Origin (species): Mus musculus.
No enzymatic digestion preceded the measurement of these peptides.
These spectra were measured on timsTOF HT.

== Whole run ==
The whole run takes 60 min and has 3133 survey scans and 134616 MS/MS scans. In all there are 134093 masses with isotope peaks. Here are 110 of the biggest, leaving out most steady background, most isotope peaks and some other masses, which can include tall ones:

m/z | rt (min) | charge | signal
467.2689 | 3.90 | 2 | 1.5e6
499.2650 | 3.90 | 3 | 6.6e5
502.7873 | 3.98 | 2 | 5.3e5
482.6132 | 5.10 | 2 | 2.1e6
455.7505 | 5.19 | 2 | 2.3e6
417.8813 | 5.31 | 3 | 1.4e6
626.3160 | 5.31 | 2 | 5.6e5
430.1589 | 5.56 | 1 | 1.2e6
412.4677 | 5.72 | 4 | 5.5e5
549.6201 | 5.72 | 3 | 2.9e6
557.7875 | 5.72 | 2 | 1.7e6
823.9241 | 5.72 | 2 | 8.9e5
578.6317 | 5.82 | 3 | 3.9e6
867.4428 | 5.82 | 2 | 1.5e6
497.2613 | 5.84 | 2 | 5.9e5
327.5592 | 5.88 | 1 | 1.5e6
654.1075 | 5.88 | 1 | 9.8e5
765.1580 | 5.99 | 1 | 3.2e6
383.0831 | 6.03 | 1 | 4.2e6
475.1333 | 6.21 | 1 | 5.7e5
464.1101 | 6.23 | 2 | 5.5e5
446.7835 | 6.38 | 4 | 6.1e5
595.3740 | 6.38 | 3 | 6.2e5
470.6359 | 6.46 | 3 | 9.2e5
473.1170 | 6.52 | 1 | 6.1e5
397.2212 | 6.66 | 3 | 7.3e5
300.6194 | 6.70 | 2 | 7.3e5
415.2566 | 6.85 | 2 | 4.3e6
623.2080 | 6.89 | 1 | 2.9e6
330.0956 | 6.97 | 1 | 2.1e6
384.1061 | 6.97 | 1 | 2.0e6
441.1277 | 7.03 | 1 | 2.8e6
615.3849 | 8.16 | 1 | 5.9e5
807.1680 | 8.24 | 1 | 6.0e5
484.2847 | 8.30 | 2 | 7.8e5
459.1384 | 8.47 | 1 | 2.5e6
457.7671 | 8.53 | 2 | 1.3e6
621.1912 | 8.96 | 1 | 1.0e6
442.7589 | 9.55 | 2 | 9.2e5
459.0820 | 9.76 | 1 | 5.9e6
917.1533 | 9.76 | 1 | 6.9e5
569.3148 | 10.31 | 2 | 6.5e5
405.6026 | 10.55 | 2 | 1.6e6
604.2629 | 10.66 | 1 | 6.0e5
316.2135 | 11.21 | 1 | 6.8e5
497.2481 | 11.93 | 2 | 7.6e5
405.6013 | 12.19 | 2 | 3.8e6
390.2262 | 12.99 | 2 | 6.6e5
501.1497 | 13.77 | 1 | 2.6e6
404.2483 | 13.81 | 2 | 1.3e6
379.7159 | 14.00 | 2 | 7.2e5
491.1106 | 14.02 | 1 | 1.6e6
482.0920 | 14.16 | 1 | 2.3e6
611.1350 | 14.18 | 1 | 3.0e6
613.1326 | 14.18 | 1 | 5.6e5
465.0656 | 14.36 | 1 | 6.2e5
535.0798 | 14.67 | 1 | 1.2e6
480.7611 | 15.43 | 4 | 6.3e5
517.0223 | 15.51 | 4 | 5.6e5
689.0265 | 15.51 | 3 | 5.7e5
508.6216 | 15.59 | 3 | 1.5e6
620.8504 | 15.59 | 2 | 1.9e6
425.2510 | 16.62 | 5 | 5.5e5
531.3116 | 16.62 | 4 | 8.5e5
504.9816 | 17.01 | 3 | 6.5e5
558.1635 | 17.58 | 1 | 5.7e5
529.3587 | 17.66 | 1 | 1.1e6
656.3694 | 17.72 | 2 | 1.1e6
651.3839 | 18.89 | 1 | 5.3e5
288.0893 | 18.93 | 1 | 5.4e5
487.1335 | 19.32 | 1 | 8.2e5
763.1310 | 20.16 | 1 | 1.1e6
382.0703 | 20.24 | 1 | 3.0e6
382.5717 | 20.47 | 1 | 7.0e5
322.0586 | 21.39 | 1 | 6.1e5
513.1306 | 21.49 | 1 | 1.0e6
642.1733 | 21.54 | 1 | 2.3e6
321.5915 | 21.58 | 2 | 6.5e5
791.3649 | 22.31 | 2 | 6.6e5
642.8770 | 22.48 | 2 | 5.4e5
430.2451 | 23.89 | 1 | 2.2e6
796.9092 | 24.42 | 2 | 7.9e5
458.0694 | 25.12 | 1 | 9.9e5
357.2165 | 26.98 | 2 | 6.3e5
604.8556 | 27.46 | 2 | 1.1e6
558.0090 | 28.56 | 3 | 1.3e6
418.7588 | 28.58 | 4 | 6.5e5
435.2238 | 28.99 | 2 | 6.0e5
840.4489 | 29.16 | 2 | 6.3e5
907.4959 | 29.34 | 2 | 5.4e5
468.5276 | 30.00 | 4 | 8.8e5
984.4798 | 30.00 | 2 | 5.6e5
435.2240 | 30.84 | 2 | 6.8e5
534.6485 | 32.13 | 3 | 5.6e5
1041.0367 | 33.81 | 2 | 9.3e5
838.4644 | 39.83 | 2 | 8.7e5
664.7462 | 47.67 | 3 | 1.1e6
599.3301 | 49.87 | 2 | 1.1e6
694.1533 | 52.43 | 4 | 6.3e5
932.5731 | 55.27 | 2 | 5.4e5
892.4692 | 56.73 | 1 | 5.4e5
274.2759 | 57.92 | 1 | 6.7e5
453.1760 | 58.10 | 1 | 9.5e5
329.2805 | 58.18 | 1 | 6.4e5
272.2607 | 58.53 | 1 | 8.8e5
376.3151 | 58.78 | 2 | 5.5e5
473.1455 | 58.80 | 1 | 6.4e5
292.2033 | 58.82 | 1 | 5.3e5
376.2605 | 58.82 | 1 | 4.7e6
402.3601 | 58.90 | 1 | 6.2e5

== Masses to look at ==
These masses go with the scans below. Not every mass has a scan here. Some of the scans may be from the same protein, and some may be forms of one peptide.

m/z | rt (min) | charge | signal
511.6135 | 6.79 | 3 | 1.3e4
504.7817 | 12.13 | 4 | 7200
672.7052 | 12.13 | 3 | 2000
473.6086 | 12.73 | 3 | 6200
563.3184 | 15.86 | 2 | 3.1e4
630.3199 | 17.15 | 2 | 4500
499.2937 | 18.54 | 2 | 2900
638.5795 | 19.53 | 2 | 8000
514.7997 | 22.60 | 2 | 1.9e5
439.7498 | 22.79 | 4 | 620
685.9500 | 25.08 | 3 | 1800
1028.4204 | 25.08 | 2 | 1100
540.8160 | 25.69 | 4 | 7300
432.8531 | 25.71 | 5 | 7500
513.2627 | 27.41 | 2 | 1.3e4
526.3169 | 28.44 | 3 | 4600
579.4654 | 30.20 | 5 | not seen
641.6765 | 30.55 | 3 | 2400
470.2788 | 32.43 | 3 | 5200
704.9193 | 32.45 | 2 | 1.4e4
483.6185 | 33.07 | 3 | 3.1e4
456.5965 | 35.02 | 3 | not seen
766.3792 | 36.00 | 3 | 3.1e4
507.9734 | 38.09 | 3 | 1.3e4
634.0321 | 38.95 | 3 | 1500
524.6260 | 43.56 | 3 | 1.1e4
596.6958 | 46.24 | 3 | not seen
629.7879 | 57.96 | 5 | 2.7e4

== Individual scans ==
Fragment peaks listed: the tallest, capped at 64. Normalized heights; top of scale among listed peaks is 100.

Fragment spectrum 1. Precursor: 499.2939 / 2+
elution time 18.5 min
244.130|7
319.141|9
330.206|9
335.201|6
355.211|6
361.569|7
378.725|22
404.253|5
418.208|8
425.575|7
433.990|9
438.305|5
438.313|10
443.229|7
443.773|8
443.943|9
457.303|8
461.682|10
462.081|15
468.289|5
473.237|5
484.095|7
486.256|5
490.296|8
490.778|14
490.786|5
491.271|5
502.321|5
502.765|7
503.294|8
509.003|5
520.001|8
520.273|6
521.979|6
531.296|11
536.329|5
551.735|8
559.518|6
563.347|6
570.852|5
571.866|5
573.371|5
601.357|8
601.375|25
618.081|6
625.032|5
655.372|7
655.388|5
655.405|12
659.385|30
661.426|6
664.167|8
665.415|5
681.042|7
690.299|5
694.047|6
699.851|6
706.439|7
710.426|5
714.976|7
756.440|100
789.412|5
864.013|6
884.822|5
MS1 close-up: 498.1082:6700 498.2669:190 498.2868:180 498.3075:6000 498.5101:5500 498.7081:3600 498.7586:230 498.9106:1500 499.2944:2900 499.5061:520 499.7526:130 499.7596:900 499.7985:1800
Proposed peptide: QIPKLVYH
Probability: 95%
Peak identities:
- y2, 319.141
- y6^2, 378.725
- y3, 418.208
- int. PKLV, 438.305
- parent-H2O^2, 490.296
- parent-NH3^2, 490.778
- y4, 531.296
- b5-NH3, 563.347
- int. PKLVY, 601.375
- y5, 659.385
- y6, 756.440

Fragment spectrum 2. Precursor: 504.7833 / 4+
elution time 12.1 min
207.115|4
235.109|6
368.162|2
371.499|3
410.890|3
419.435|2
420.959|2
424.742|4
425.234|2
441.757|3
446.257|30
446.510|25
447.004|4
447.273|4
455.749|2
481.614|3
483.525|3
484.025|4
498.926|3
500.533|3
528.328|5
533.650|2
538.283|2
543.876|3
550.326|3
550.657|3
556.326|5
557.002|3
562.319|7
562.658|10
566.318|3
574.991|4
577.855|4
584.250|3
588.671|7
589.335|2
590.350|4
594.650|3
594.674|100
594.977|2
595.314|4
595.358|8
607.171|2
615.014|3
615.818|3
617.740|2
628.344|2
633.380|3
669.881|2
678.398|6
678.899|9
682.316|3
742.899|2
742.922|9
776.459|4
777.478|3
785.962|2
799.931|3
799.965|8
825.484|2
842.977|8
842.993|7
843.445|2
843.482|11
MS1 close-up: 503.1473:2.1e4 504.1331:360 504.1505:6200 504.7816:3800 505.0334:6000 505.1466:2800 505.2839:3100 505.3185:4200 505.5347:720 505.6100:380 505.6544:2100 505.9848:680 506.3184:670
Proposed peptide: SFPSLENSVKPRKQRKD
Probability: 90%
Peak identities:
- a2, 207.115
- b2, 235.109
- y15^4, 446.257
- y15^4 iso1, 446.510
- parent-NH3^4, 500.533
- y8^2, 528.328
- y14^3, 562.319
- y14^3 iso1, 562.658
- y9^2, 577.855
- y15^3, 594.674
- y11-NH3^2, 669.881
- y11^2, 678.398
- y11^2 iso1, 678.899
- y12^2, 742.922
- b14^2, 799.931
- y14^2, 842.977
- y14^2 iso1, 843.482

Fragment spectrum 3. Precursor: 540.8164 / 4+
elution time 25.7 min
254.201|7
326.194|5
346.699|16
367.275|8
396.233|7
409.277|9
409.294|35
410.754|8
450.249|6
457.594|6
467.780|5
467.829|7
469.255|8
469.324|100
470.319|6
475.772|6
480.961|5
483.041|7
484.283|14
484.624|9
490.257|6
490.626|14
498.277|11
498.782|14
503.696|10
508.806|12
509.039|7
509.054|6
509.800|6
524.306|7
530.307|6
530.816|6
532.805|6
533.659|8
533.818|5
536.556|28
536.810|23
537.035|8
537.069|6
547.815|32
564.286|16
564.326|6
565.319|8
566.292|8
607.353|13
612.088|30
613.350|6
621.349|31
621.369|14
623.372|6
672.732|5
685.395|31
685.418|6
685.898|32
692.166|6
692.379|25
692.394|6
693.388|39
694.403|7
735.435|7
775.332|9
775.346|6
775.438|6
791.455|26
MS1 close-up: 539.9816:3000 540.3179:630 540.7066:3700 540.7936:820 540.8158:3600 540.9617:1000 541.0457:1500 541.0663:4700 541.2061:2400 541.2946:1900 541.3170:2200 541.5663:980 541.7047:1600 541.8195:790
Proposed peptide: [Acetyl]-ATRRALHFVFKVKNRFQ
Probability: 90%
Peak identities:
- y5^2, 346.699
- y6^2, 396.233
- y3, 450.249
- int. ALHF, 469.255
- b8^2, 498.277
- y8^2, 533.818
- parent-NH3^4, 536.556
- parent-NH3^4 iso1, 536.810
- b9^2, 547.815
- y4, 564.286
- b10^2, 621.349
- b11^2, 685.395
- b11^2 iso1, 685.898
- y5, 692.379
- b6-NH3, 694.403
- y6, 791.455

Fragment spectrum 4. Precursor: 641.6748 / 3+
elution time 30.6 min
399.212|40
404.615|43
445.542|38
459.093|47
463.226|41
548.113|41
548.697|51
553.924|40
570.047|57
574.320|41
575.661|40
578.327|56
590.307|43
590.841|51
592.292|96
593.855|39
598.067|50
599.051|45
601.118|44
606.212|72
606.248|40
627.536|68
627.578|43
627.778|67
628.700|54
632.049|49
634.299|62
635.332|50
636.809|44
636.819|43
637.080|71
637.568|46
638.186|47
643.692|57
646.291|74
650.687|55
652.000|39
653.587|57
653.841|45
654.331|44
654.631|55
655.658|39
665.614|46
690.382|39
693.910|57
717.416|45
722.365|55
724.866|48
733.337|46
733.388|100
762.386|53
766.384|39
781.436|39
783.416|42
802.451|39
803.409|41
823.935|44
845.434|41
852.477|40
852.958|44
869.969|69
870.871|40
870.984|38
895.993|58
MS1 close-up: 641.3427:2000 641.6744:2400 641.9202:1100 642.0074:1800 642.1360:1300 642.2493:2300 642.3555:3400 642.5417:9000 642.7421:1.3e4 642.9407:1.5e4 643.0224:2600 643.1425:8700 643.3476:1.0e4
Proposed peptide: GPRPVVYLQHGLLADSSN
Probability: 45%
Competing matches: PVVYSVSRGGSSLQYPNI (10%); something unlisted (45%)
Peak identities (best match):
- b10^2, 574.320
- b16^2, 852.477
- b17^2, 895.993

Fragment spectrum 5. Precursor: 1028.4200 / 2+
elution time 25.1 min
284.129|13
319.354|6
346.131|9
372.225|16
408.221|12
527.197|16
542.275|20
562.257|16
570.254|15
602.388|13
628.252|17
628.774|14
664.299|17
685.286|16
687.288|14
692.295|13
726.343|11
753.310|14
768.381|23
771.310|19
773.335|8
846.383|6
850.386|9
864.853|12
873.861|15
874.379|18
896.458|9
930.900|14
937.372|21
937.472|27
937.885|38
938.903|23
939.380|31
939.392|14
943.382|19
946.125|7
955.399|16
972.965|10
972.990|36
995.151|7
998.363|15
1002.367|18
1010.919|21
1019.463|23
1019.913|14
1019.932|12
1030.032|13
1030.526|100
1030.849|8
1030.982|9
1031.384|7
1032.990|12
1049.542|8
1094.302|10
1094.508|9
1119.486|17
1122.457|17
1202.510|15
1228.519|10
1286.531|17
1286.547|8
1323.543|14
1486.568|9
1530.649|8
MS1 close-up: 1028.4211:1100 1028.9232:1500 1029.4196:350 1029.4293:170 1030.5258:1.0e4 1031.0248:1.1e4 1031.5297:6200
Proposed peptide: TASYFDDHPNHPFTDEY
Probability: 90%
Peak identities:
- y4, 527.197
- b5, 570.254
- y10^2, 628.774
- b6, 685.286
- y6-H2O, 753.310
- y6, 771.310
- b15-NH3^2, 864.853
- b8, 937.372
- b16^2, 937.885
- parent-NH3^2, 1019.913
- y9, 1119.486
- y12, 1486.568

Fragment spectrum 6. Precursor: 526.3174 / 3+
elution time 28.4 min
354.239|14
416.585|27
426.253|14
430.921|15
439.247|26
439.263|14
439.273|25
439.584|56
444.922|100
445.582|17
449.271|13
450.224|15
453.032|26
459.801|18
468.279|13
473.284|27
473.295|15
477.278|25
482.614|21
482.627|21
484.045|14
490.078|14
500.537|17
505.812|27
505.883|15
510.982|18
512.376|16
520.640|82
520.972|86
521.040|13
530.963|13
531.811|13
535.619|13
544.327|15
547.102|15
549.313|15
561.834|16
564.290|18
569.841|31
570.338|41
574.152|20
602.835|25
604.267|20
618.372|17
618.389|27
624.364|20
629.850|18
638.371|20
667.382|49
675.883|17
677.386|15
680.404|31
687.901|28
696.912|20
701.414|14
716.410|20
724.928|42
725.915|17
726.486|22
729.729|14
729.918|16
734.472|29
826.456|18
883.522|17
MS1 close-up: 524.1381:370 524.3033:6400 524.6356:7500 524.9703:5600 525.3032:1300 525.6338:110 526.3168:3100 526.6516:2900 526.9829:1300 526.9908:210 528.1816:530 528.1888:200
Proposed peptide: KGPRPVVYLQHGLL
Probability: 99%
Peak identities:
- y4, 439.263
- b4, 439.273
- b8^2, 449.271
- b9^2, 505.812
- parent-NH3^3, 520.640
- parent-NH3^3 iso1, 520.972
- b10^2, 569.841
- b10^2 iso1, 570.338
- b6-NH3, 618.372
- b11-NH3^2, 629.850
- b11^2, 638.371
- y6, 680.404
- y12-NH3^2, 687.901
- y13-NH3^2, 716.410
- y13^2, 724.928
- b7, 734.472
- y7-NH3, 826.456

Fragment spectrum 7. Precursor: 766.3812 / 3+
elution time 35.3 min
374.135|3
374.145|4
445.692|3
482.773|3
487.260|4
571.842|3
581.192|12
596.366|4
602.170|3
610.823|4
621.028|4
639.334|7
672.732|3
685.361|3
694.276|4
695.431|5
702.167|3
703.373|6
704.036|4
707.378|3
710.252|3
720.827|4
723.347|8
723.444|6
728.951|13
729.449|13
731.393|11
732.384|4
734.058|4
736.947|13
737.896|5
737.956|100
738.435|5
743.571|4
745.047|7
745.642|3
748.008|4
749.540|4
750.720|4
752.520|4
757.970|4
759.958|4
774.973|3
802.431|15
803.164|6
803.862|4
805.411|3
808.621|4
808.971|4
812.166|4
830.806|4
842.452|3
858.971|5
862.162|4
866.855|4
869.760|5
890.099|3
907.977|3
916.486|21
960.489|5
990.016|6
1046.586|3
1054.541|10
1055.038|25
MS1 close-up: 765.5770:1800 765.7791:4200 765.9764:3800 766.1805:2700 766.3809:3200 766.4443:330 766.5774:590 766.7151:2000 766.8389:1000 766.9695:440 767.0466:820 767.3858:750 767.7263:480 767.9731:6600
Proposed peptide: [Acetyl]-M[Oxidation]EFDLAAALGPGSKKPEGAGHVG
Probability: 90%
Peak identities:
- b4, 581.192
- y13^2, 610.823
- y14^2, 639.334
- b5, 694.276
- y8, 723.347
- y16^2, 731.393
- parent-CH4SO^3, 745.047
- y18^2, 802.431
- y19^2, 858.971
- y20-NH3^2, 907.977
- y20^2, 916.486
- y21^2, 990.016
- y22^2, 1054.541

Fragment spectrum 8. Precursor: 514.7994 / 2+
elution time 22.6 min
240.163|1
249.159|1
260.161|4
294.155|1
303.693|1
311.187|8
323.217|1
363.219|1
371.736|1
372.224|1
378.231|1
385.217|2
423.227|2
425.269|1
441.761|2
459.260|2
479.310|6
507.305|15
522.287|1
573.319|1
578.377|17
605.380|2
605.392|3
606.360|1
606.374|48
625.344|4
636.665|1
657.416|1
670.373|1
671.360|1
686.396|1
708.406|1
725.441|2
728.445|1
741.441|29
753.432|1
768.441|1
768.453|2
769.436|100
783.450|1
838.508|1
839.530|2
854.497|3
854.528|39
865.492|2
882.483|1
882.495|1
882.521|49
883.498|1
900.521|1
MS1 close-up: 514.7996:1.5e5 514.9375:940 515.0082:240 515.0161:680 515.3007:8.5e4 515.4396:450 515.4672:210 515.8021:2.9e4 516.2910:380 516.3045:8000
Proposed peptide: GPRPVVYLQ
Probability: 99%
Peak identities:
- y2, 260.161
- b3-NH3, 294.155
- b6^2, 303.693
- b3, 311.187
- b7^2, 385.217
- y3, 423.227
- b8^2, 441.761
- int. PVVY, 459.260
- a5, 479.310
- b5, 507.305
- y4, 522.287
- a6, 578.377
- b6, 606.374
- a7, 741.441
- b7, 769.436
- a8, 854.528
- b8-NH3, 865.492
- b8, 882.521

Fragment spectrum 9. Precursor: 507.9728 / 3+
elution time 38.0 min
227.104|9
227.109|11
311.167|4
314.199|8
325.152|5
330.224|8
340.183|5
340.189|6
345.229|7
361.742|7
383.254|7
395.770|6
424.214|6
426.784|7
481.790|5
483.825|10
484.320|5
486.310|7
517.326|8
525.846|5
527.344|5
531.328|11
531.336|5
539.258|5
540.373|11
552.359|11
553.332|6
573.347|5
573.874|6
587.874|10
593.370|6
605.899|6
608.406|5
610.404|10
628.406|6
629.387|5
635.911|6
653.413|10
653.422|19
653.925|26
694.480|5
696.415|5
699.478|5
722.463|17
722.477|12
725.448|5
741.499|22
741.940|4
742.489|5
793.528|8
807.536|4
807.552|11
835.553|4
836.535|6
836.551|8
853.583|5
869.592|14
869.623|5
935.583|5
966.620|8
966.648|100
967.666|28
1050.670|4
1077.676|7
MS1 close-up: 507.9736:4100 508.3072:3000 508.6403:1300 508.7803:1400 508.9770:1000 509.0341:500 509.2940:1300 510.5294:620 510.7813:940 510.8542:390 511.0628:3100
Proposed peptide: SEPEIPKGIRAVLL
Probability: 90%
Peak identities:
- int. PEI, 340.189
- y8-NH3^2, 426.784
- y9^2, 483.825
- y10^2, 540.373
- int. PKGIR, 552.359
- y12^2, 653.413
- y7, 741.499
- y8, 869.592
- y9, 966.648

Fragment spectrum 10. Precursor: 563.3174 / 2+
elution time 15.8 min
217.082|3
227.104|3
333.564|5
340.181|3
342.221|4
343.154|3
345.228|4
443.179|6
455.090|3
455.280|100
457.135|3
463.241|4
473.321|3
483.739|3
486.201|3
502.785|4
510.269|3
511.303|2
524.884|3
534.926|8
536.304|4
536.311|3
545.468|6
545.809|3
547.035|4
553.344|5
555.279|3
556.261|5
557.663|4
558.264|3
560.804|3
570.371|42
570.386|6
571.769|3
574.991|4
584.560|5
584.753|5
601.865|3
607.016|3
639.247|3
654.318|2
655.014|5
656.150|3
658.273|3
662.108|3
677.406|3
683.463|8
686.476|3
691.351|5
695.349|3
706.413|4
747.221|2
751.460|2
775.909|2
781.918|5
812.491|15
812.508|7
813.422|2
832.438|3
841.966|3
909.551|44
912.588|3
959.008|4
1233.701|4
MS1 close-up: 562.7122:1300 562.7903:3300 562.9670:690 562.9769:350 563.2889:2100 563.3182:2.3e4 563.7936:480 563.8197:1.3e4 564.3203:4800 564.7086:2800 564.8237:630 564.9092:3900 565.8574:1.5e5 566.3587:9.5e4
Compared with scan 9, this peptide measures about 396.28 Da lighter. Moved by the same mass, divided by the ion's charge: that scan's y7 to 345.228 (y3 here), y8 to 473.321 (y4 here), y9 to 570.371 (y5 here), y12^2 to 455.280 (y8^2 here).
Proposed peptide: SEPEIPKGIR
Probability: 99%
Peak identities:
- b2, 217.082
- int. EP, 227.104
- y3, 345.228
- b4, 443.179
- y8^2, 455.280
- y4, 473.321
- y5-NH3, 553.344
- b5, 556.261
- y5, 570.371
- y6, 683.463
- y7, 812.491
- y8, 909.551

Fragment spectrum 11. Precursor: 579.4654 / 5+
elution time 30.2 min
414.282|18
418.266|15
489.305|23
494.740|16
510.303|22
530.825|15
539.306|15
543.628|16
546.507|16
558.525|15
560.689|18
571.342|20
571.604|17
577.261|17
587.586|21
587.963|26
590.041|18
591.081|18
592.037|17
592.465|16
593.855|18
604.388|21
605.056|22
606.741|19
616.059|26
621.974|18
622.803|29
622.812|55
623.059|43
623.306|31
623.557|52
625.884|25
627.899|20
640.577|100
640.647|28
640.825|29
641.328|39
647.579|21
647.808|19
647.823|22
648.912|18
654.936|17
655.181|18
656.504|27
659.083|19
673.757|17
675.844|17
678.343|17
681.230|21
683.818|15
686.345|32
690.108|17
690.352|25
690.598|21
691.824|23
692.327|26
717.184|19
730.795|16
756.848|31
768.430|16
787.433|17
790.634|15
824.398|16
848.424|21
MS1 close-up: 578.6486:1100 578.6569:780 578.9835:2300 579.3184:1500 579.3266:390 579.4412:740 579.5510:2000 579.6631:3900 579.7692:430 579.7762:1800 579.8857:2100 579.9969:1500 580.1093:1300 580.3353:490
Proposed peptide: no reliable match

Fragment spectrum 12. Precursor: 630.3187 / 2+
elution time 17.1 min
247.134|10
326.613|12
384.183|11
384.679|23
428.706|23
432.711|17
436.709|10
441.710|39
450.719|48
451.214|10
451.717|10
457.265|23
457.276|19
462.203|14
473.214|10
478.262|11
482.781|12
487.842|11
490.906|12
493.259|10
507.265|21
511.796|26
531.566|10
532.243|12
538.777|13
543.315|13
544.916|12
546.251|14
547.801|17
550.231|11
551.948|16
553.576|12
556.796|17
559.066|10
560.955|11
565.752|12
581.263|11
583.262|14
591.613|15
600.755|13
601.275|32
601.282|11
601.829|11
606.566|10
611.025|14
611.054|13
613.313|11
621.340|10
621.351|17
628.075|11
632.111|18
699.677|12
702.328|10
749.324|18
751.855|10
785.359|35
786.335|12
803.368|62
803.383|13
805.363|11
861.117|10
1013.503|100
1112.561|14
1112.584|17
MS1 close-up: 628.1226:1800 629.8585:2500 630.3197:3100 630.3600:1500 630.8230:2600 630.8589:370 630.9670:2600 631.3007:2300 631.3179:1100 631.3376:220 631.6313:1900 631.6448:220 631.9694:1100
Proposed peptide: AYHTQTTPLVE
Probability: 99%
Peak identities:
- y2, 247.134
- b8-H2O^2, 441.710
- b8^2, 450.719
- y4, 457.265
- b4, 473.214
- b9^2, 507.265
- b10^2, 556.796
- b5-H2O, 583.262
- b5, 601.275
- b6, 702.328
- b7-H2O, 785.359
- b7-NH3, 786.335
- b7, 803.368
- b9, 1013.503
- b10, 1112.584

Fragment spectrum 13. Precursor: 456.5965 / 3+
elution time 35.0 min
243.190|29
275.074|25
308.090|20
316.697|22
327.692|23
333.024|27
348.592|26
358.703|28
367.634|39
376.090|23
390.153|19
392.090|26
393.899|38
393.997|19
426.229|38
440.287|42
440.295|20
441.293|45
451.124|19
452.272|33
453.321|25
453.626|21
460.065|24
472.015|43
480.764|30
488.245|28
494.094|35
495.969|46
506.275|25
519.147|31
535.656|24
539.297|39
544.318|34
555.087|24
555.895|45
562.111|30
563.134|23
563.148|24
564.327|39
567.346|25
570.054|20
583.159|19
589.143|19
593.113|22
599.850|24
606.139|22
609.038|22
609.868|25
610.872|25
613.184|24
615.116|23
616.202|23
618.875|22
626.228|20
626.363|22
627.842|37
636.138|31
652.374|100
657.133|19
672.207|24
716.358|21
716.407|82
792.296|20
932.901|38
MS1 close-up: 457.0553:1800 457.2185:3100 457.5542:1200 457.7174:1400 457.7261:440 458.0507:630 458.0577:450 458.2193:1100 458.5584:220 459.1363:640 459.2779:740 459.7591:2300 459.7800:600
Proposed peptide: LGRLPDPLLKDM
Probability: 85%
Competing matches: something unlisted (15%)
Peak identities:
- y6^2, 358.703
- b4, 440.295
- y4-H2O, 488.245
- b11^2, 609.868
- y11^2, 627.842
- b6, 652.374
- y6, 716.407

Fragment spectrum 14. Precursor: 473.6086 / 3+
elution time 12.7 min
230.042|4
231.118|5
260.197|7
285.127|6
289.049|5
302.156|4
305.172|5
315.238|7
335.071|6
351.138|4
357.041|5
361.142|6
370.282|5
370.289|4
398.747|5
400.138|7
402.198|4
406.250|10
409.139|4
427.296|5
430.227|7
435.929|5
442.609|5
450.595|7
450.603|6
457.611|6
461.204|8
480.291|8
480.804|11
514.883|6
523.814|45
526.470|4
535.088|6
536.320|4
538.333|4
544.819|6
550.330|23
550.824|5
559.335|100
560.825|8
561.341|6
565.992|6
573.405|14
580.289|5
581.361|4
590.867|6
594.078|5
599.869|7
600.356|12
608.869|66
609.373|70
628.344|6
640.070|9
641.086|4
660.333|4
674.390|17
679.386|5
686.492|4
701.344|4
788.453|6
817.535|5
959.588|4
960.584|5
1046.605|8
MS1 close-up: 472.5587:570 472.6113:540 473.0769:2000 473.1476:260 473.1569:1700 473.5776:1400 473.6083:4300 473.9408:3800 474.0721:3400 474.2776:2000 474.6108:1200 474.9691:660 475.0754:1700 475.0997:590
Proposed peptide: AMVASGSELGKKLK
Probability: 99%
Peak identities:
- int. MV, 231.118
- y2, 260.197
- b3, 302.156
- y3-H2O, 370.282
- y12^3, 406.250
- y9^2, 480.291
- y10^2, 523.814
- y11-H2O^2, 550.330
- y11-NH3^2, 550.824
- y11^2, 559.335
- y5, 573.405
- y12-H2O^2, 599.869
- y12-NH3^2, 600.356
- y12^2, 608.869
- y12^2 iso1, 609.373
- b13-NH3^2, 628.344
- y13^2, 674.390
- y6, 686.492
- y9, 959.588
- y9 iso1, 960.584
- y10, 1046.605

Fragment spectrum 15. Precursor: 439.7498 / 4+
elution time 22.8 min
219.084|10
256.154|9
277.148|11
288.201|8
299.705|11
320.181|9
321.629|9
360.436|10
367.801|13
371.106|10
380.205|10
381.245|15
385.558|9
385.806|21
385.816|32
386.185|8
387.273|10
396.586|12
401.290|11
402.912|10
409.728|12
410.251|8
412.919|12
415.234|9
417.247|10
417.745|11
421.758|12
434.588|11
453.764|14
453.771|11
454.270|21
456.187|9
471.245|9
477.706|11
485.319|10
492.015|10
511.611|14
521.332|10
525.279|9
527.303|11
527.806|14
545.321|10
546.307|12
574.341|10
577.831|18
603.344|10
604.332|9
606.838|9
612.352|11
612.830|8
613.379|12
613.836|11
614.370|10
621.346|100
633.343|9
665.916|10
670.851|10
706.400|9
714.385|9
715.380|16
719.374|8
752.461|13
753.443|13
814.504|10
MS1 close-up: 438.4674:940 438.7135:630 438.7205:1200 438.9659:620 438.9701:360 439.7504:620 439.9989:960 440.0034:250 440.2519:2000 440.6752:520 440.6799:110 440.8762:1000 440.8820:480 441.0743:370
Proposed peptide: SKLWSTFHRPELVR
Probability: 99%
Peak identities:
- y9^3, 385.558
- int. TFH, 386.185
- y3, 387.273
- y7^2, 453.764
- y8^2, 527.303
- y8^2 iso1, 527.806
- y9^2, 577.831
- y10-H2O^2, 612.352
- y10-NH3^2, 612.830
- y5, 613.379
- y10^2, 621.346
- y11^2, 714.385
- y6-NH3, 752.461

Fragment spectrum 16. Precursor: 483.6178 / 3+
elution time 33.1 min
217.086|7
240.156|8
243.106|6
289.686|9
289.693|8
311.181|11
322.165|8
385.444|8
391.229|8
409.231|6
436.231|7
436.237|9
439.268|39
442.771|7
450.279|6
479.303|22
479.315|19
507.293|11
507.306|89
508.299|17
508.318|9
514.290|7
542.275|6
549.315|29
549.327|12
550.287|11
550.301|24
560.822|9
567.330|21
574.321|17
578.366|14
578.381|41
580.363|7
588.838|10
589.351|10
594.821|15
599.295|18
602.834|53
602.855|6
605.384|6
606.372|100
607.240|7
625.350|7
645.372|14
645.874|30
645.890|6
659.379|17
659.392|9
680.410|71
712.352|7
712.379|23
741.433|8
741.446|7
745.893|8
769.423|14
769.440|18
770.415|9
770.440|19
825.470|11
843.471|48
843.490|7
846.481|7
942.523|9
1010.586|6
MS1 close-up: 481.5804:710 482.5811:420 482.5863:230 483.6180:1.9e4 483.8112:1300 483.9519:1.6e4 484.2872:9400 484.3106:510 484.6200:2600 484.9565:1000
Against scan 6, this peptide measures about 128.10 Da lighter. Shared peaks include scan 6's y4 and y6. Shifted by that mass, divided by the ion's charge: that scan's b4 to 311.181 (b3 here), b7 to 606.372 (b6 here), b11^2 to 574.321 (b10^2 here).
Proposed peptide: GPRPVVYLQHGLL
Probability: 99%
Peak identities:
- b3, 311.181
- int. LQHG, 436.231
- y4, 439.268
- b5, 507.306
- int. YLQH, 542.275
- y5-NH3, 550.301
- y5, 567.330
- b10^2, 574.321
- a6, 578.381
- b6-NH3, 589.351
- b11^2, 602.834
- b6, 606.372
- b12^2, 659.379
- y6, 680.410
- a7, 741.446
- b7, 769.440
- y7, 843.471
- y8, 942.523
- b9, 1010.586

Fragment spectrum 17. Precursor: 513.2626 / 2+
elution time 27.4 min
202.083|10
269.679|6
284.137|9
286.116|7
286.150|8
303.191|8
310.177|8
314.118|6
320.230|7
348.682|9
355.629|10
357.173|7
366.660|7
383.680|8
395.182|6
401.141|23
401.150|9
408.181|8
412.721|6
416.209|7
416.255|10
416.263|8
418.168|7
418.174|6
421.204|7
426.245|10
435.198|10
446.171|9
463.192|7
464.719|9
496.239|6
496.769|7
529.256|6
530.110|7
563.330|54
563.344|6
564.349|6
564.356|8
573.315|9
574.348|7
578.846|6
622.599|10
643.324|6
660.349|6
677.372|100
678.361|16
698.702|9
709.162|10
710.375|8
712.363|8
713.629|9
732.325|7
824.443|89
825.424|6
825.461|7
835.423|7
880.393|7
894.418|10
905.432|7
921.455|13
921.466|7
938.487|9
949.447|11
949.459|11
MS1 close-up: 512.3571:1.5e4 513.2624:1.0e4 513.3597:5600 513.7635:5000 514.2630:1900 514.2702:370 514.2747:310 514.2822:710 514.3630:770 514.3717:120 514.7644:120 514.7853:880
Proposed peptide: SNFNFRQL
Probability: 99%
Peak identities:
- b2, 202.083
- b6^2, 383.680
- y6^2, 412.721
- y3, 416.263
- a4, 435.198
- b4-NH3, 446.171
- b4, 463.192
- y4, 563.330
- y5-NH3, 660.349
- y5, 677.372
- y6, 824.443
- b7, 894.418
- y7-NH3, 921.455
- y7, 938.487

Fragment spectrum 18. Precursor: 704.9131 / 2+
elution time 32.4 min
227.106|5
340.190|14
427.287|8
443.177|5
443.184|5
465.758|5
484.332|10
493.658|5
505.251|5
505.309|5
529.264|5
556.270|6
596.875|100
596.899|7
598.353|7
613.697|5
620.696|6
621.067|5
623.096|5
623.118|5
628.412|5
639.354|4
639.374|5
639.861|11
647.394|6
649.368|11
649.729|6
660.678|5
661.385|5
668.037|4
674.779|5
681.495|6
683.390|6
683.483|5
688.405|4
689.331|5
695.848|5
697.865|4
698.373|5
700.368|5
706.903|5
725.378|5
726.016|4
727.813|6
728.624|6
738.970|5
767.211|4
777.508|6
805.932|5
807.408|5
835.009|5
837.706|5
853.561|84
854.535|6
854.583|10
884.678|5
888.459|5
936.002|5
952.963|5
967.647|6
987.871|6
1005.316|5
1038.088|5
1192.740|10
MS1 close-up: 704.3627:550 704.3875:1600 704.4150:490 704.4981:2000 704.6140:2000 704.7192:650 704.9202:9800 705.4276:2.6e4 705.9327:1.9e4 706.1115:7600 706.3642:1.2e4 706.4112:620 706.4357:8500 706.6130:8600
Relative to scan 9, the neutral mass is about 113.08 Da lighter. Shifted by that mass, divided by the ion's charge: scan 9's y7 to 628.412 (y6 here), y9 to 853.561 (y8 here), y9^2 to 427.287 (y8^2 here), y12^2 to 596.875 (y11^2 here).
Proposed peptide: SEPEIPKGIRAVL
Probability: 99%
Peak identities:
- int. PEI, 340.190
- y8^2, 427.287
- b4, 443.177
- b5, 556.270
- y11^2, 596.875
- y6, 628.412
- b12^2, 639.374
- y12^2, 661.385
- y8, 853.561
- y11, 1192.740

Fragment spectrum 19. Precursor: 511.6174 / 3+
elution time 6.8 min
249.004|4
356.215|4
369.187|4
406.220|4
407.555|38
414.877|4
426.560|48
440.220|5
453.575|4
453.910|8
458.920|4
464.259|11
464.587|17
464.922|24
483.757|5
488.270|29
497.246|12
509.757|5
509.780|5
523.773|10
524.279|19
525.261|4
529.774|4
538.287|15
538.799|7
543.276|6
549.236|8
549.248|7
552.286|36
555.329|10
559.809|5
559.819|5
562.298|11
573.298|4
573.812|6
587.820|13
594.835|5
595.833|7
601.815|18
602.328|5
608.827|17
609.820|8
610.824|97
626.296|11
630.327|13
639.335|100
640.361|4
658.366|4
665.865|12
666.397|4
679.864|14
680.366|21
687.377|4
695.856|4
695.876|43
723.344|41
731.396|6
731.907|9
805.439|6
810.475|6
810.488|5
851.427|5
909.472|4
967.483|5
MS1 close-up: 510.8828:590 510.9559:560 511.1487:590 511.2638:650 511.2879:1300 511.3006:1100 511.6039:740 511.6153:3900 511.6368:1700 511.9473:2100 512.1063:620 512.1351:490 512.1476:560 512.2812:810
Against scan 7, the neutral mass is about 764.29 Da lighter. The peaks in common include that scan's y8, y13^2, y14^2 and y16^2.
Proposed peptide: AALGPGSKKPEGAGHVG
Probability: 90%
Peak identities:
- y4, 369.187
- y14^3, 426.560
- y5, 440.220
- y6, 497.246
- y12^2, 562.298
- b13-H2O^2, 573.812
- y13-H2O^2, 601.815
- b14-H2O^2, 602.328
- y13^2, 610.824
- y7, 626.296
- y14-H2O^2, 630.327
- y14^2, 639.335
- b15^2, 679.864
- b15^2 iso1, 680.366
- y15^2, 695.876
- y8, 723.344
- y16^2, 731.396
- b9, 810.488

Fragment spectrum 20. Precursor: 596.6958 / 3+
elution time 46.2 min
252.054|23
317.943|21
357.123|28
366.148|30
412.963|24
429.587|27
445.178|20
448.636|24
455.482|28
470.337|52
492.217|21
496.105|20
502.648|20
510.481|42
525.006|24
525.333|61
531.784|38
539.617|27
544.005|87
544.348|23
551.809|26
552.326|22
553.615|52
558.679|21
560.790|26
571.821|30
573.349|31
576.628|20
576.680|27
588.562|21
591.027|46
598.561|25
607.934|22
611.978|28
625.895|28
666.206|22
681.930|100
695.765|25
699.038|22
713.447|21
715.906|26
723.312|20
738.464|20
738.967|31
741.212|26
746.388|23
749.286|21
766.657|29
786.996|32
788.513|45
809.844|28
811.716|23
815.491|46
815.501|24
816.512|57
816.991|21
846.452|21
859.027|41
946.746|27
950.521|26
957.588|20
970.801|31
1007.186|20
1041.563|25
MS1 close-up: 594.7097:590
Proposed peptide: ASGPLLQLGRLPDPLLK
Probability: 90%
Peak identities:
- y4, 470.337
- y15^3, 544.005
- parent-NH3^3, 591.027
- y12^2, 681.930
- y13^2, 738.464
- y13^2 iso1, 738.967
- y14^2, 786.996
- y15^2, 815.501
- y16^2, 859.027

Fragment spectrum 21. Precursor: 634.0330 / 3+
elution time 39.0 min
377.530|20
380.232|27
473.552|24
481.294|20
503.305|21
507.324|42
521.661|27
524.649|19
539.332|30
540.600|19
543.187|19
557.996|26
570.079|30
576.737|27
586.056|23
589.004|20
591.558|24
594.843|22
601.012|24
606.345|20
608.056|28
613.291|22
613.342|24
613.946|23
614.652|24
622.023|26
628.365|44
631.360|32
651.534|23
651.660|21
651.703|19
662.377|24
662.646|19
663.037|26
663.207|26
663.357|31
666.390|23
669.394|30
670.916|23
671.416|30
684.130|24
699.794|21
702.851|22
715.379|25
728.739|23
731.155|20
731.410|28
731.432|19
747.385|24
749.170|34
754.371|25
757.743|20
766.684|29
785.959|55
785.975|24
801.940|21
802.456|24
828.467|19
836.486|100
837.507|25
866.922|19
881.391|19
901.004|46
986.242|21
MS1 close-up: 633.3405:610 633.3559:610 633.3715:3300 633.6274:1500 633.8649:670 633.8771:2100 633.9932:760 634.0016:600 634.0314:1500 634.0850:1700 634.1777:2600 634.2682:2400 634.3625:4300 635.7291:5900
Proposed peptide: VETTEDLVAKLKEVGRI
Probability: 90%
Peak identities:
- y9^2, 507.324
- y12^2, 670.916
- y12^2 iso1, 671.416
- y14^2, 785.959
- y15^2, 836.486
- y16^2, 901.004

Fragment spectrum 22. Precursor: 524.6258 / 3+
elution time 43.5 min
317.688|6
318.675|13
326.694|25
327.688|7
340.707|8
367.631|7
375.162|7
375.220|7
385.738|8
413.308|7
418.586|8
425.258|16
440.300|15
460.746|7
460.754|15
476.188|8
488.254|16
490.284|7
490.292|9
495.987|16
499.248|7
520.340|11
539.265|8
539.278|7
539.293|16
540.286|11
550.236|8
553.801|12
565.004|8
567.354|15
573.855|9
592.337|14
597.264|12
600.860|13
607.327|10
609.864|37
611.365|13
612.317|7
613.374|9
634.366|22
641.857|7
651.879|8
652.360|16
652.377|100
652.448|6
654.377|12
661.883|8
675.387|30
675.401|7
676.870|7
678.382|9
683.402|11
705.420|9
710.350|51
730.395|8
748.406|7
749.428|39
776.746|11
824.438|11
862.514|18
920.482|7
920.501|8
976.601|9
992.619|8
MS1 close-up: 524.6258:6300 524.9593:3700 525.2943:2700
Compared with scan 13, this peptide measures about 204.09 Da heavier. The peaks in common include scan 13's b4, b6 and b11^2. Shifted by that mass, divided by the ion's charge: that scan's y6 to 920.482 (y8 here), y6^2 to 460.746 (y8^2 here).
Proposed peptide: LGRLPDPLLKDMFG
Probability: 99%
Peak identities:
- b6-H2O^2, 317.688
- b6^2, 326.694
- b7^2, 375.220
- b4, 440.300
- y8^2, 460.746
- int. LKDM, 488.254
- int. PLLKD, 567.354
- y5, 597.264
- b11-H2O^2, 600.860
- b11^2, 609.864
- b6-H2O, 634.366
- b6, 652.377
- b12^2, 675.387
- y6, 710.350
- b7, 749.428
- b8, 862.514
- y8, 920.482

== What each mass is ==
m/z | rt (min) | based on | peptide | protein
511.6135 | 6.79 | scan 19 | AALGPGSKKPEGAGHVG | RIKEN cDNA 2200002D01 gene (Q9D809)
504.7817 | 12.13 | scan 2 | SFPSLENSVKPRKQRKD | Elovl5
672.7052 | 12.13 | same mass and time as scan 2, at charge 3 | SFPSLENSVKPRKQRKD | Elovl5
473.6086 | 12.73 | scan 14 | AMVASGSELGKKLK | Ak2
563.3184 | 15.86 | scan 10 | SEPEIPKGIR | Ak2
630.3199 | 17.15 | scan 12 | AYHTQTTPLVE | Ak2
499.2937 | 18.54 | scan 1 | QIPKLVYH | Lipa
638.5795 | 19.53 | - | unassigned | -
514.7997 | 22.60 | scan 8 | GPRPVVYLQ | Lipa
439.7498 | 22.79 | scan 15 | SKLWSTFHRPELVR | Akr1c14
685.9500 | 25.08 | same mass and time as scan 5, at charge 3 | TASYFDDHPNHPFTDEY | Akr1c14
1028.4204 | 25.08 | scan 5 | TASYFDDHPNHPFTDEY | Akr1c14
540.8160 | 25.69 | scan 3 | [Acetyl]-ATRRALHFVFKVKNRFQ | Glod4
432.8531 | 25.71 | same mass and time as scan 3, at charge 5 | [Acetyl]-ATRRALHFVFKVKNRFQ | Glod4
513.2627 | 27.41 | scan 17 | SNFNFRQL | Akr1c14
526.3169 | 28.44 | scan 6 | KGPRPVVYLQHGLL | Lipa
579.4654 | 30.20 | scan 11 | unassigned | -
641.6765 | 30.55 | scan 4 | GPRPVVYLQHGLLADSSN (only a guess) | Lipa, if the peptide is right
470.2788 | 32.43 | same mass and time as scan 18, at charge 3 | SEPEIPKGIRAVL | Ak2
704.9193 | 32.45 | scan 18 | SEPEIPKGIRAVL | Ak2
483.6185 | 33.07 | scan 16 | GPRPVVYLQHGLL | Lipa
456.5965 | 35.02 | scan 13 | LGRLPDPLLKDM | Lipa
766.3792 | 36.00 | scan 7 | [Acetyl]-M[Oxidation]EFDLAAALGPGSKKPEGAGHVG | RIKEN cDNA 2200002D01 gene (Q9D809)
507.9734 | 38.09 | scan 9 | SEPEIPKGIRAVLL | Ak2
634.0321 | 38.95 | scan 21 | VETTEDLVAKLKEVGRI | Etfb
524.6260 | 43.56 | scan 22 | LGRLPDPLLKDMFG | Lipa
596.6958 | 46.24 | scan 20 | ASGPLLQLGRLPDPLLK | Lipa
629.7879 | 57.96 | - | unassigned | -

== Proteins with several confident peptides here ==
- Scans 1, 6, 8, 13, 16, 20 and 22: 7 peptides of Lysosomal acid lipase/cholesteryl ester hydrolase (Lipa, Q9Z0M5). These scans cover residues 74-87, 207-227 and 357-364 of its 397 residues. Scan 4 may belong here too.
- Scans 5, 15 and 17: 3 peptides of 3-alpha-hydroxysteroid dehydrogenase type 1 (Akr1c14, Q91WT7). These scans cover residues 83-96, 166-173 and 307-323 of its 323 residues.
- Scans 7 and 19: 2 peptides of RIKEN cDNA 2200002D01 gene (2200002D01Rik, Q9D809). These scans cover residues 1-23 of its 114 residues.
- Scans 9, 10, 12, 14 and 18: 5 peptides of Adenylate kinase 2, mitochondrial (Ak2, Q9WTP6). These scans cover residues 8-21, 52-65 and 189-199 of its 239 residues.